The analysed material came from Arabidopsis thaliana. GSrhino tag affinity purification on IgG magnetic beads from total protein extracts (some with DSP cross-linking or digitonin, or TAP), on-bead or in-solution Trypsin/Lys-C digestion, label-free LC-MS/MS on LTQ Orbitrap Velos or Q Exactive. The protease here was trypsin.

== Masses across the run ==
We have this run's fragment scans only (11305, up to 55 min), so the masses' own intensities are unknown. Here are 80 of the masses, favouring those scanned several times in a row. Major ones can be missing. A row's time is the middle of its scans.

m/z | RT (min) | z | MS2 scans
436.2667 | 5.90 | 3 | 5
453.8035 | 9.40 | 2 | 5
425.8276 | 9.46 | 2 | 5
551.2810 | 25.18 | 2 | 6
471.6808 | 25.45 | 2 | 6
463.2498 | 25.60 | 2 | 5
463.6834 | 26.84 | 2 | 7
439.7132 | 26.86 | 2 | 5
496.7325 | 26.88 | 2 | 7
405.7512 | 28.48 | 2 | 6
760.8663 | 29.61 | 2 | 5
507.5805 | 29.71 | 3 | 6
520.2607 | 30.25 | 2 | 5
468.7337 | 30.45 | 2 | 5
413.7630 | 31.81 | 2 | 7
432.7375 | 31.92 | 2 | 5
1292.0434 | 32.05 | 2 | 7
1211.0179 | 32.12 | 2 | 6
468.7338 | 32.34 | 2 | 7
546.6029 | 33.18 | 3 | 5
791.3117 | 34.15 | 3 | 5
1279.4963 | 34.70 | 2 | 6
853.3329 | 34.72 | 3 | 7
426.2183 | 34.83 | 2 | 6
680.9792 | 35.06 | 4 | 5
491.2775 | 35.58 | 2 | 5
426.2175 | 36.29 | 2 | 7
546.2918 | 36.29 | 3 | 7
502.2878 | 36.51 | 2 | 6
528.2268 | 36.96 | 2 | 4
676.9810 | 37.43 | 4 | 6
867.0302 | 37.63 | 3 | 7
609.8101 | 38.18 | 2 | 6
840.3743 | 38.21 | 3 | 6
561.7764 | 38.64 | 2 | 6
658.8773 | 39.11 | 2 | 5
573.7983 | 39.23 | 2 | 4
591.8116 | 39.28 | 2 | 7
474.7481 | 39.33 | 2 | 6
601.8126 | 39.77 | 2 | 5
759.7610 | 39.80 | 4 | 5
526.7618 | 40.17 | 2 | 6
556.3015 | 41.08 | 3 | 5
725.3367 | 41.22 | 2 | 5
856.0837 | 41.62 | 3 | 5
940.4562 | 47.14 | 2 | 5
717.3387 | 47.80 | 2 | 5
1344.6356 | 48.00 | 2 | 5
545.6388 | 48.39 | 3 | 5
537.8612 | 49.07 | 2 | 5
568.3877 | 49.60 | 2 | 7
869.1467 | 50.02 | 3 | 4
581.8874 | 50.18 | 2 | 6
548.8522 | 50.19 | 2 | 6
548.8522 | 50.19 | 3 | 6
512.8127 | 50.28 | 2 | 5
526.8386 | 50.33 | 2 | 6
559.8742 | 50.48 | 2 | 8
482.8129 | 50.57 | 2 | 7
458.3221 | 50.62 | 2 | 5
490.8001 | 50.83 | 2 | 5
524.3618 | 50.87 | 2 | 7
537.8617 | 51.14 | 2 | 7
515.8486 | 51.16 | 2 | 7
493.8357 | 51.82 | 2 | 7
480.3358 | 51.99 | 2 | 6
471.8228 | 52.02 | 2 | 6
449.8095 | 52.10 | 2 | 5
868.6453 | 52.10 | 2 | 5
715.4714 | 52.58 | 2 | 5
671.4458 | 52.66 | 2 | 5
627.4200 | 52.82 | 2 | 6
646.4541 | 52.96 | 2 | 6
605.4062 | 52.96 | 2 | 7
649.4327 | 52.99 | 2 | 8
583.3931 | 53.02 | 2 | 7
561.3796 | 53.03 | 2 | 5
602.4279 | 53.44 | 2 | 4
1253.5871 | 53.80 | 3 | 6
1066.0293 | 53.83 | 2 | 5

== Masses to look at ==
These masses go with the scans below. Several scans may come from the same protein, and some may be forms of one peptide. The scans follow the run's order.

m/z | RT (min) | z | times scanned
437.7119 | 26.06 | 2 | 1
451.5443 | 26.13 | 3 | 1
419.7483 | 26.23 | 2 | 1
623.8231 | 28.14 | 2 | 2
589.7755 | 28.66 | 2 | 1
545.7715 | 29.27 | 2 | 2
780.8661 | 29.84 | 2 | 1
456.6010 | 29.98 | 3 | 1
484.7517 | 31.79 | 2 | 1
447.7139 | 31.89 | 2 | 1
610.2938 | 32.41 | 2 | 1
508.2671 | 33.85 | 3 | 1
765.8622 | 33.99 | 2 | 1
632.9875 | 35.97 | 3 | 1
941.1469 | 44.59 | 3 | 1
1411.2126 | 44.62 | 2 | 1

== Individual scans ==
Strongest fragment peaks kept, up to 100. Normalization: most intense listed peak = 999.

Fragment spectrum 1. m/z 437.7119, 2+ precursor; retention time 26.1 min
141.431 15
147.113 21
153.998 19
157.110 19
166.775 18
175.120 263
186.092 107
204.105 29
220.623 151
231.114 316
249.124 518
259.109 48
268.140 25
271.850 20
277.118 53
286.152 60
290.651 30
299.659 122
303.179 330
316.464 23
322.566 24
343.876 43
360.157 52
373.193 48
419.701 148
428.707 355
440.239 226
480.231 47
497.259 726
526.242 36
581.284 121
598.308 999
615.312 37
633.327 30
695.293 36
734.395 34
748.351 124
Assigned peaks: 175.120 -> y1, 303.179 -> y2, 440.239 -> y3, 497.259 -> y4, 598.308 -> y5, 299.659 -> y5^2, 373.193 -> y6^2, 277.118 -> b2, 157.110 -> y1-H2O, 286.152 -> y2-NH3, 480.231 -> y4-NH3, 581.284 -> y5-NH3, 290.651 -> y5-H2O^2, 259.109 -> b2-H2O, 360.157 -> b3-H2O, 249.124 -> a2, 428.707 -> precursor-H2O^2
Putative peptide: EFTGHQR [almost certain]
Protein: Protein transport protein SEC31 homolog B (SEC31B, Q8L611)

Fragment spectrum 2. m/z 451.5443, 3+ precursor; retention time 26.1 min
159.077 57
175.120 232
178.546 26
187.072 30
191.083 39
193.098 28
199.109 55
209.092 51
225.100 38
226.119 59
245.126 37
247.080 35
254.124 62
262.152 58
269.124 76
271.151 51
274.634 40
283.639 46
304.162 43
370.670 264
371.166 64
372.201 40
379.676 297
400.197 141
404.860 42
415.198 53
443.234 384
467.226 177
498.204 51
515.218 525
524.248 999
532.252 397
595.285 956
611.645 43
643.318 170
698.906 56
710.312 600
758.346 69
Assigned peaks: 175.120 -> y1, 304.162 -> y2, 467.226 -> y3, 524.248 -> y4, 595.285 -> y5, 710.312 -> y6, 271.151 -> b2, 400.197 -> b3, 515.218 -> b4, 643.318 -> b5, 758.346 -> b6, 379.676 -> b6^2, 415.198 -> b7^2, 254.124 -> b2-NH3, 370.670 -> b6-H2O^2, 371.166 -> b6-NH3^2, 372.201 -> a3, 159.077 -> DA-CO internal, 187.072 -> DA internal
Putative peptide: NREDKDAGYER [almost certain]
Protein: RRM domain-containing protein (C24_LOCUS25672, A0A5S9YFG5)

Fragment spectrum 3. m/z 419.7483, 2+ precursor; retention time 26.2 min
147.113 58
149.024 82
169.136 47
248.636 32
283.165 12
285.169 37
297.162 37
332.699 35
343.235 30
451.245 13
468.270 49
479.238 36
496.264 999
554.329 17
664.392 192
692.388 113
Assigned peaks: 147.113 -> y1, 343.235 -> y3, 554.329 -> y5, 285.169 -> b3, 496.264 -> b5, 248.636 -> b5^2, 297.162 -> b6^2, 692.388 -> b7, 479.238 -> b5-NH3, 468.270 -> a5, 664.392 -> a7
Putative peptide: GARPNPVK [almost certain]
Protein: RRM domain-containing protein (C24_LOCUS25672, A0A5S9YFG5)

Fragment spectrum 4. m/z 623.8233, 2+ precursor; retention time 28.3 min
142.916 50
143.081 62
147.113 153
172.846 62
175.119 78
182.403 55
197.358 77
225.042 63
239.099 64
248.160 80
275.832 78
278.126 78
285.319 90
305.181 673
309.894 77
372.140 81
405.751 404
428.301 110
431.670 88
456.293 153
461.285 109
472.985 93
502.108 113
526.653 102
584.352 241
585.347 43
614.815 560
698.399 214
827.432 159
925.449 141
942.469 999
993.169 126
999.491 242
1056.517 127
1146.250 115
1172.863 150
Assigned peaks: 147.113 -> y1, 248.160 -> y2, 305.181 -> y3, 456.293 -> b4, 584.352 -> b5, 698.399 -> b6, 827.432 -> b7, 942.469 -> b8, 999.491 -> b9, 925.449 -> b8-NH3, 428.301 -> a4, 614.815 -> precursor-H2O^2
Putative peptide: RISVQNEDGTK [almost certain]
Protein: rRNA 2'-O-methyltransferase fibrillarin 1 (FIB1, Q9FEF8) (or a close relative)

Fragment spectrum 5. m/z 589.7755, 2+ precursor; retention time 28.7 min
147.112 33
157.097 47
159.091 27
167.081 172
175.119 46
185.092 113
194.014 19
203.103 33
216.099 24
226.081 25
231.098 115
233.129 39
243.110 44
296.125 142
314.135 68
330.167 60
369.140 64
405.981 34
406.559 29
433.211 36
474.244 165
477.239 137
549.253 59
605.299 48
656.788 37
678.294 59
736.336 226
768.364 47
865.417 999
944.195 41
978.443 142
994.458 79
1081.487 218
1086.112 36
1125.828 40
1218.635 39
Assigned peaks: 175.119 -> y1, 477.239 -> y4, 605.299 -> y5, 768.364 -> y6, 865.417 -> y7, 433.211 -> y7^2, 994.458 -> y8, 1081.487 -> y9, 185.092 -> b2, 314.135 -> b3, 167.081 -> b2-H2O, 296.125 -> b3-H2O, 157.097 -> a2, 216.099 -> QS internal
Putative peptide: PSEPYQSQSR [almost certain]
Protein: 5'-3' exoribonuclease 3 (XRN3, Q9FQ03)

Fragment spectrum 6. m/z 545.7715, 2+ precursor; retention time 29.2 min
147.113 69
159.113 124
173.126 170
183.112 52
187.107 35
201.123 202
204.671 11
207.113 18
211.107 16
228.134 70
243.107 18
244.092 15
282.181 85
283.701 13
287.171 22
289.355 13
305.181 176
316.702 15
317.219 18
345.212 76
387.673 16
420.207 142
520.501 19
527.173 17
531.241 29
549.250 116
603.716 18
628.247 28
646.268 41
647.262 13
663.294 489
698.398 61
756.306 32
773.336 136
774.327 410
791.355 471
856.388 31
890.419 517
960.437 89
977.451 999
Assigned peaks: 147.113 -> y1, 305.181 -> y3, 420.207 -> y4, 549.250 -> y5, 663.294 -> y6, 791.355 -> y7, 890.419 -> y8, 977.451 -> y9, 201.123 -> b2, 287.171 -> y3-H2O, 531.241 -> y5-H2O, 646.268 -> y6-NH3, 773.336 -> y7-H2O, 774.327 -> y7-NH3, 183.112 -> b2-H2O, 282.181 -> b3-H2O, 173.126 -> a2, 159.113 -> SV-CO internal, 187.107 -> SV internal, 228.134 -> VQ internal, 243.107 -> QN internal, 244.092 -> NE internal
Putative peptide: ISVQNEDGTK [almost certain]
Protein: rRNA 2'-O-methyltransferase fibrillarin 1 (FIB1, Q9FEF8) (or a close relative)

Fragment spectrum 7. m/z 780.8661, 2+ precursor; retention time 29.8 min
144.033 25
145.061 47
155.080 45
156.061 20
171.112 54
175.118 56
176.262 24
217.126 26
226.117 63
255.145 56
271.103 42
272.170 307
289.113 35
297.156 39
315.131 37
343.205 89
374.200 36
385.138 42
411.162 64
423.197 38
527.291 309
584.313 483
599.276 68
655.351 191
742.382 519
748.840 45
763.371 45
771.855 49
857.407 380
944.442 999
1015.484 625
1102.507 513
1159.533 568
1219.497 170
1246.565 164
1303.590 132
Assigned peaks: 175.118 -> y1, 272.170 -> y2, 343.205 -> y3, 527.291 -> y5, 584.313 -> y6, 655.351 -> y7, 742.382 -> y8, 857.407 -> y9, 944.442 -> y10, 1015.484 -> y11, 1102.507 -> y12, 1159.533 -> y13, 1246.565 -> y14, 1303.590 -> y15, 171.112 -> b2, 255.145 -> y2-NH3, 297.156 -> b4-H2O, 599.276 -> b8-H2O, 771.855 -> precursor-H2O^2, 145.061 -> GS internal, 155.080 -> GP internal, 226.117 -> AGP internal, 289.113 -> GSGS internal
Putative peptide: LGSGSGSASDSAGPSAPR [almost certain]
Protein: bZIP transcription factor 18 (BZIP18, O22873)

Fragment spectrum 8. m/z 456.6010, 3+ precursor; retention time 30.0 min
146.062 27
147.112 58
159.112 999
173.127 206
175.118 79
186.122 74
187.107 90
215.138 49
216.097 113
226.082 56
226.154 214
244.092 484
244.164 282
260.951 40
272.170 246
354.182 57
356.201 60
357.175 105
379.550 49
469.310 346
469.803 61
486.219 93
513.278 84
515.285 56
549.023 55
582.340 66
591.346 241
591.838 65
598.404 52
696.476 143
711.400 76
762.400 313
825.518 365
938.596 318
Assigned peaks: 147.112 -> y1, 244.164 -> y2, 469.310 -> y4, 696.476 -> y6, 825.518 -> y7, 938.596 -> y8, 469.803 -> y8^2, 591.346 -> y10^2, 187.107 -> b2, 226.154 -> y2-H2O, 582.340 -> y10-H2O^2, 159.112 -> a2, 216.097 -> NE-CO internal, 226.082 -> NE-H2O internal, 244.092 -> NE internal, 357.175 -> NEI internal, 486.219 -> NEIE internal
Putative peptide: SVNEIEVKPKPK [almost certain]
Protein: Mitotic checkpoint protein BUB3.1 (BUB3.1, Q9LJN8) (or a close relative)

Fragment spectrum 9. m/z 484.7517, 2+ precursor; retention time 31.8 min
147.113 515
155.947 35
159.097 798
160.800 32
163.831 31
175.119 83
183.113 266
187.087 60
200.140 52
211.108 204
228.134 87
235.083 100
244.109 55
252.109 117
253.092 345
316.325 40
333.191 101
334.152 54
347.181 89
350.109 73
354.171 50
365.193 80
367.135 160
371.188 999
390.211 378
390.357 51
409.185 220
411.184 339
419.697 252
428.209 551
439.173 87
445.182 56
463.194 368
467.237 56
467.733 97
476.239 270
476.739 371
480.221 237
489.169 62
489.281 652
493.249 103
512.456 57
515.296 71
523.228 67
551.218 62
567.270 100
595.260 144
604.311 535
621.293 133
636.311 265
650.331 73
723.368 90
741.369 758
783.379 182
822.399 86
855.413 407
Assigned peaks: 147.113 -> y1, 333.191 -> y2, 390.211 -> y3, 489.281 -> y4, 604.311 -> y5, 741.369 -> y6, 371.188 -> y6^2, 855.413 -> y7, 428.209 -> y7^2, 228.134 -> b2, 365.193 -> b3, 480.221 -> b4, 636.311 -> b6, 822.399 -> b7, 419.697 -> y7-NH3^2, 211.108 -> b2-NH3, 347.181 -> b3-H2O, 463.194 -> b4-NH3, 200.140 -> a2, 476.239 -> precursor-NH3^2, 244.109 -> GW internal, 252.109 -> NH internal, 253.092 -> HD internal, 367.135 -> NHD internal, 409.185 -> HDVG internal
Putative peptide: LNHDVGWK [almost certain]
Protein: 5'-3' exoribonuclease 3 (XRN3, Q9FQ03)

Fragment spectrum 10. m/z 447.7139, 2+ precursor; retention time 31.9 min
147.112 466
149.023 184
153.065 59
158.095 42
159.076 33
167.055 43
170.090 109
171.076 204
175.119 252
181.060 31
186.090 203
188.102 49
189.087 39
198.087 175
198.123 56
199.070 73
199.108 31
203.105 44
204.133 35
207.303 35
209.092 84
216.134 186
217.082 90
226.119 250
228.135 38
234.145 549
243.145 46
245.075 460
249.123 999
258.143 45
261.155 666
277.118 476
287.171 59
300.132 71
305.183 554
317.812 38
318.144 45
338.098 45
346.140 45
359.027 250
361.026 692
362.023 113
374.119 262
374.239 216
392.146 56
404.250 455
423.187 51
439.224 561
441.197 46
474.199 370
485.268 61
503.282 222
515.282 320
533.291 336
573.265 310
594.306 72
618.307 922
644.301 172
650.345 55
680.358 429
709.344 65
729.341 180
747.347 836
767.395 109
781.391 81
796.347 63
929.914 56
Assigned peaks: 147.112 -> y1, 261.155 -> y2, 374.239 -> y3, 503.282 -> y4, 618.307 -> y5, 747.347 -> y6, 277.118 -> b2, 392.146 -> b3, 243.145 -> y2-H2O, 485.268 -> y4-H2O, 729.341 -> y6-H2O, 249.123 -> a2, 374.119 -> EDE internal
Putative peptide: FEDEINK [almost certain]
Protein: Peptidyl-prolyl cis-trans isomerase CYP18-2 (CYP18-2, Q9SIH1)

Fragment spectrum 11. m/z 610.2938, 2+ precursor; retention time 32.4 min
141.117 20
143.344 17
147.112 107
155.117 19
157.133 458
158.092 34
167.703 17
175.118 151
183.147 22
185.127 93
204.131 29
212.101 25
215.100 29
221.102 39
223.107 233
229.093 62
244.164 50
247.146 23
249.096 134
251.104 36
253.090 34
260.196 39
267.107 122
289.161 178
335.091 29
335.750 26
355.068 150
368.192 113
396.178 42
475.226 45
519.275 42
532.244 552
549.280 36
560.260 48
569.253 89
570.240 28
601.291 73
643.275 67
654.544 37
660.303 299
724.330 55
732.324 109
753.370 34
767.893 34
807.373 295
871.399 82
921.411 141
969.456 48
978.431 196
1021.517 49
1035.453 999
Assigned peaks: 175.118 -> y1, 289.161 -> y2, 475.226 -> y4, 532.244 -> y5, 660.303 -> y6, 807.373 -> y7, 921.411 -> y8, 978.431 -> y9, 1035.453 -> y10, 185.127 -> b2, 158.092 -> y1-NH3, 643.275 -> y6-NH3, 157.133 -> a2, 601.291 -> precursor-H2O^2, 229.093 -> GGN internal
Putative peptide: AIGGNFQGGENR [almost certain]
Protein: RRM domain-containing protein (C24_LOCUS25672, A0A5S9YFG5)

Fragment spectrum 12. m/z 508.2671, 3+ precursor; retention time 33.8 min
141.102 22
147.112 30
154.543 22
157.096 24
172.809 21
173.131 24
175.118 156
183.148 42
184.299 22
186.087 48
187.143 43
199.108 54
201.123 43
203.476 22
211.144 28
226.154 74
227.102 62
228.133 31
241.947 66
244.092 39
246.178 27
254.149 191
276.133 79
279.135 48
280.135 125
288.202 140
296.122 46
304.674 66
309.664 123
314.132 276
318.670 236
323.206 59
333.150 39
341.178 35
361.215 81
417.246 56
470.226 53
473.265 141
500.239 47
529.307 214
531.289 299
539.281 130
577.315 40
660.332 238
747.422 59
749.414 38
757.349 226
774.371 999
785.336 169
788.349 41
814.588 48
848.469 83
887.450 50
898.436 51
Assigned peaks: 175.118 -> y1, 288.202 -> y2, 417.246 -> y3, 531.289 -> y4, 660.332 -> y5, 774.371 -> y6, 887.450 -> y7, 226.154 -> b2, 323.206 -> b3, 539.281 -> b5, 318.670 -> b6^2, 749.414 -> b7, 757.349 -> y6-NH3, 309.664 -> b6-H2O^2, 183.148 -> PI-CO internal, 199.108 -> PE-CO internal, 211.144 -> PI internal, 227.102 -> PE internal, 228.133 -> IN internal, 244.092 -> NE internal, 296.122 -> PES-H2O internal, 314.132 -> PES internal
Putative peptide: PKPESPINENEIR [almost certain]
Protein: DNA/RNA-binding protein Alba-like domain-containing protein (AXX17_At3g06940, A0A178V8F0)

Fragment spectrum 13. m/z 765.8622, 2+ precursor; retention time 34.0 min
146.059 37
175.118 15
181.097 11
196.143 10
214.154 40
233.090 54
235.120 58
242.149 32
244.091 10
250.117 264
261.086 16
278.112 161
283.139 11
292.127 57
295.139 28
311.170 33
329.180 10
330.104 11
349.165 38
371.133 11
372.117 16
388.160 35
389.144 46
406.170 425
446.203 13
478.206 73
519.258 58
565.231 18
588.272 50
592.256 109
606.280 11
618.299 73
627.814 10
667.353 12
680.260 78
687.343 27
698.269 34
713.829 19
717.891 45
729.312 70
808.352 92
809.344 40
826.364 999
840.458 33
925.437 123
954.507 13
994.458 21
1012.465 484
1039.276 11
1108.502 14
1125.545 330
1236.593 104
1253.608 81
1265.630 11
Assigned peaks: 349.165 -> y3, 478.206 -> y4, 592.256 -> y5, 729.312 -> y6, 826.364 -> y7, 925.437 -> y8, 1012.465 -> y9, 1125.545 -> y10, 1253.608 -> y11, 278.112 -> b2, 406.170 -> b3, 519.258 -> b4, 606.280 -> b5, 808.352 -> y7-H2O, 809.344 -> y7-NH3, 994.458 -> y9-H2O, 1236.593 -> y11-NH3, 618.299 -> y11-H2O^2, 261.086 -> b2-NH3, 388.160 -> b3-H2O, 389.144 -> b3-NH3, 588.272 -> b5-H2O, 687.343 -> b6-H2O, 250.117 -> a2, 214.154 -> QI-CO internal, 235.120 -> PH internal, 242.149 -> QI internal, 244.091 -> NE internal, 292.127 -> YQ internal, 311.170 -> QIS-H2O internal, 329.180 -> QIS internal, 565.231 -> PHNES internal, 680.260 -> PHNESD internal
Putative peptide: NYQISVPHNESDK [almost certain]
Protein: Ribosome biogenesis protein BRX1 homolog 1 (BRIX1-1, Q9LE16) (or a close relative)

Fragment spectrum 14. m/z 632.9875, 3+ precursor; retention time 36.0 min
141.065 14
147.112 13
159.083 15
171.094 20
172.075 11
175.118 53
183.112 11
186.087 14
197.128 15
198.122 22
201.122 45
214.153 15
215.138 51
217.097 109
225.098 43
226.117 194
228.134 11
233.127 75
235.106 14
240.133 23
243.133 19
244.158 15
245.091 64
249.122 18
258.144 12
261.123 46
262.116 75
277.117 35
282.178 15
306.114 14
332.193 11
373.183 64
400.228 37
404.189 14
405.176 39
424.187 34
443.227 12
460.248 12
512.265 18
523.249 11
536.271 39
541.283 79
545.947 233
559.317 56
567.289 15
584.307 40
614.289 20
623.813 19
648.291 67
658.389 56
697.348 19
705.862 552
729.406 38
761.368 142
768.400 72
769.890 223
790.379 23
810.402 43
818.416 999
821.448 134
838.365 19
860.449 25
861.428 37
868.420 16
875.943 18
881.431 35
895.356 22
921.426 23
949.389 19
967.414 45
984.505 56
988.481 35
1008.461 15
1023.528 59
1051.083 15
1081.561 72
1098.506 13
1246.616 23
Assigned peaks: 175.118 -> y1, 584.307 -> y5, 768.400 -> y7, 769.890 -> y13^2, 545.947 -> y14^3, 262.116 -> b2, 705.862 -> b12^2, 818.416 -> b14^2, 373.183 -> y3-NH3, 567.289 -> y5-NH3, 1246.616 -> y11-NH3, 623.813 -> y11-NH3^2, 761.368 -> y13-NH3^2, 245.091 -> b2-NH3, 697.348 -> b12-NH3^2, 198.122 -> PQ-CO internal, 226.117 -> PQ internal
Putative peptide: FNPQFPNQRPSPPQSR [highly likely]
Protein: Translation initiation factor IF3-1, mitochondrial (IF3-1, Q6NLP2)

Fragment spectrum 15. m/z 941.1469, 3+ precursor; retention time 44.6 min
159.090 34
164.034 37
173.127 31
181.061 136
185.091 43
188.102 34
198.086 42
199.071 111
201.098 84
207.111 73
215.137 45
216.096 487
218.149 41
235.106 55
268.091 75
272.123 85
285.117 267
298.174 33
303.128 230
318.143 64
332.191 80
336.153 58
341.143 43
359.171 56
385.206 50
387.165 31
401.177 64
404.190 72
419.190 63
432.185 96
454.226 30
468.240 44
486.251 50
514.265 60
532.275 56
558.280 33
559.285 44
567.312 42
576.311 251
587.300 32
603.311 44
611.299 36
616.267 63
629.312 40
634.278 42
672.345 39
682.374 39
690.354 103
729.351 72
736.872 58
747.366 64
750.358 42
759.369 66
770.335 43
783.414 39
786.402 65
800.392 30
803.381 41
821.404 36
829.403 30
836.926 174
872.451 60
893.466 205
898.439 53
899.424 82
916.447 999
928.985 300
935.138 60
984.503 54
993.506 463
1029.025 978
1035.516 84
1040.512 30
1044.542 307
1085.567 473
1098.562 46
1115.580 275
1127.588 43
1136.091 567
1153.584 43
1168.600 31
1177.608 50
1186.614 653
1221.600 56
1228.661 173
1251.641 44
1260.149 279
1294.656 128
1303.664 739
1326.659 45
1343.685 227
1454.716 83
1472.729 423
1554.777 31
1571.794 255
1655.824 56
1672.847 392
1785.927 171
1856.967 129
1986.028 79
Assigned peaks: 218.149 -> y2, 332.191 -> y3, 576.311 -> y5, 690.354 -> y6, 916.447 -> y8, 1044.542 -> y9, 1115.580 -> y10, 1228.661 -> y11, 1343.685 -> y12, 672.345 -> y12^2, 1472.729 -> y13, 736.872 -> y13^2, 1571.794 -> y14, 786.402 -> y14^2, 1672.847 -> y15, 836.926 -> y15^2, 1785.927 -> y16, 893.466 -> y16^2, 1856.967 -> y17, 928.985 -> y17^2, 993.506 -> y18^2, 1029.025 -> y19^2, 1085.567 -> y20^2, 1136.091 -> y21^2, 1186.614 -> y22^2, 1260.149 -> y23^2, 1303.664 -> y24^2, 216.096 -> b2, 303.128 -> b3, 559.285 -> y5-NH3, 898.439 -> y8-H2O, 899.424 -> y8-NH3, 514.265 -> y9-NH3^2, 1326.659 -> y12-NH3, 1454.716 -> y13-H2O, 1554.777 -> y14-NH3, 1655.824 -> y15-NH3, 984.503 -> y18-H2O^2, 1127.588 -> y21-NH3^2, 1177.608 -> y22-H2O^2, 1251.641 -> y23-NH3^2, 1294.656 -> y24-H2O^2, 198.086 -> b2-H2O, 199.071 -> b2-NH3, 285.117 -> b3-H2O, 432.185 -> b4-H2O, 634.278 -> b6-H2O, 747.366 -> b7-H2O, 188.102 -> a2, 935.138 -> precursor-H2O^3, 207.111 -> SF-CO internal, 215.137 -> TL internal, 235.106 -> SF internal, 272.123 -> AEA internal, 318.143 -> SFT-H2O internal, 336.153 -> SFT internal, 341.143 -> PEN internal, 359.171 -> NPF internal, 385.206 -> LAEA internal
Putative peptide: SQSFTTLAEALTVEDLAKPENPFNAK [almost certain]
Protein: Protein OXIDATIVE STRESS 3 LIKE 3 (O3L3, Q29PZ2)

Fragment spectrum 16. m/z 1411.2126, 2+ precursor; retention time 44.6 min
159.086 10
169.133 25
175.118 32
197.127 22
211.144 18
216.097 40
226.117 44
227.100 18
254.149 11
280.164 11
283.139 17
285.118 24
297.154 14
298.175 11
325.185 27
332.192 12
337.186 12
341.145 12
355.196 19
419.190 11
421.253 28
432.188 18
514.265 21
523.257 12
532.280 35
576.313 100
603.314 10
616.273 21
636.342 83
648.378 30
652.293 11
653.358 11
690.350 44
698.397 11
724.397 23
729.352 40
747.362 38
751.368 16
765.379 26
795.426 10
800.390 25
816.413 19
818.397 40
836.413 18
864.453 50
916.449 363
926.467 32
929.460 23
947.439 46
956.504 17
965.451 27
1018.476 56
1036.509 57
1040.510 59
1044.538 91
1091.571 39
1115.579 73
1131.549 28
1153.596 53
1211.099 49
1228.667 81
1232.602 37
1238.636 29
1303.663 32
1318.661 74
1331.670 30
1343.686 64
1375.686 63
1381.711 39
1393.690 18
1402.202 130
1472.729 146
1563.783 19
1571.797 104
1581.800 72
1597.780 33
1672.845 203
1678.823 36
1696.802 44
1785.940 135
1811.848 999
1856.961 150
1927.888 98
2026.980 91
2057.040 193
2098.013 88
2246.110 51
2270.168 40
The same neutral mass as scan 15, in a different charge state and at about the same time. Recurring here: that scan's y11, y12, y13, y14, y15, y16, y17 and y24^2.
Assigned peaks: 332.192 -> y3, 576.313 -> y5, 690.350 -> y6, 916.449 -> y8, 1044.538 -> y9, 1115.579 -> y10, 1228.667 -> y11, 1343.686 -> y12, 1472.729 -> y13, 1571.797 -> y14, 1672.845 -> y15, 1785.940 -> y16, 1856.961 -> y17, 2057.040 -> y19, 1303.663 -> y24^2, 216.097 -> b2, 652.293 -> b6, 765.379 -> b7, 836.413 -> b8, 965.451 -> b9, 2246.110 -> b21, 285.118 -> b3-H2O, 432.188 -> b4-H2O, 747.362 -> b7-H2O, 818.397 -> b8-H2O, 947.439 -> b9-H2O, 1018.476 -> b10-H2O, 1131.549 -> b11-H2O, 1232.602 -> b12-H2O, 1331.670 -> b13-H2O, 1402.202 -> precursor-H2O^2, 227.100 -> PE internal, 337.186 -> KPE-H2O internal, 341.145 -> PEN internal, 355.196 -> KPE internal
Putative peptide: SQSFTTLAEALTVEDLAKPENPFNAK [almost certain]
Protein: Protein OXIDATIVE STRESS 3 LIKE 3 (O3L3, Q29PZ2)

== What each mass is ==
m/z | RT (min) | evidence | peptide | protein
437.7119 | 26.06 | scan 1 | EFTGHQR | SEC31B
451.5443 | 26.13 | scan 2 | NREDKDAGYER | RRM domain-containing protein (A0A5S9YFG5)
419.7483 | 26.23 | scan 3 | GARPNPVK | RRM domain-containing protein (A0A5S9YFG5)
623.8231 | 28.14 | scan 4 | RISVQNEDGTK | FIB1 (or a close relative)
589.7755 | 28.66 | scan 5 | PSEPYQSQSR | XRN3
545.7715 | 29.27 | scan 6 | ISVQNEDGTK | FIB1 (or a close relative)
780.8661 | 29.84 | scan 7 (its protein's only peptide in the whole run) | LGSGSGSASDSAGPSAPR | BZIP18 (rests on one peptide)
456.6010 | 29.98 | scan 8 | SVNEIEVKPKPK | BUB3.1 (or a close relative)
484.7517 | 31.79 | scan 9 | LNHDVGWK | XRN3
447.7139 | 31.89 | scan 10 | FEDEINK | CYP18-2
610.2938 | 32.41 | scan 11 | AIGGNFQGGENR | RRM domain-containing protein (A0A5S9YFG5)
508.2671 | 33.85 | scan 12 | PKPESPINENEIR | DNA/RNA-binding protein Alba-like domain-containing protein (A0A178V8F0)
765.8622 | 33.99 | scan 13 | NYQISVPHNESDK | BRIX1-1 (or a close relative)
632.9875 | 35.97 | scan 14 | FNPQFPNQRPSPPQSR | IF3-1
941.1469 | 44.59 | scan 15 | SQSFTTLAEALTVEDLAKPENPFNAK | O3L3
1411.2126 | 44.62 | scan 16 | SQSFTTLAEALTVEDLAKPENPFNAK | O3L3

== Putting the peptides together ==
- Scans 2, 3 and 11: 3 peptides of RRM domain-containing protein (C24_LOCUS25672, A0A5S9YFG5). These scans cover residues 359-370, 553-560 and 578-588 of its 708 residues.
- Scans 4 and 6: 2 peptides of rRNA 2'-O-methyltransferase fibrillarin 1 (FIB1, Q9FEF8). These scans cover residues 105-115 of its 308 residues. Each could also come from a close relative.
- Scans 5 and 9: 2 peptides of 5'-3' exoribonuclease 3 (XRN3, Q9FQ03). These scans cover residues 182-189 and 938-947 of its 1020 residues.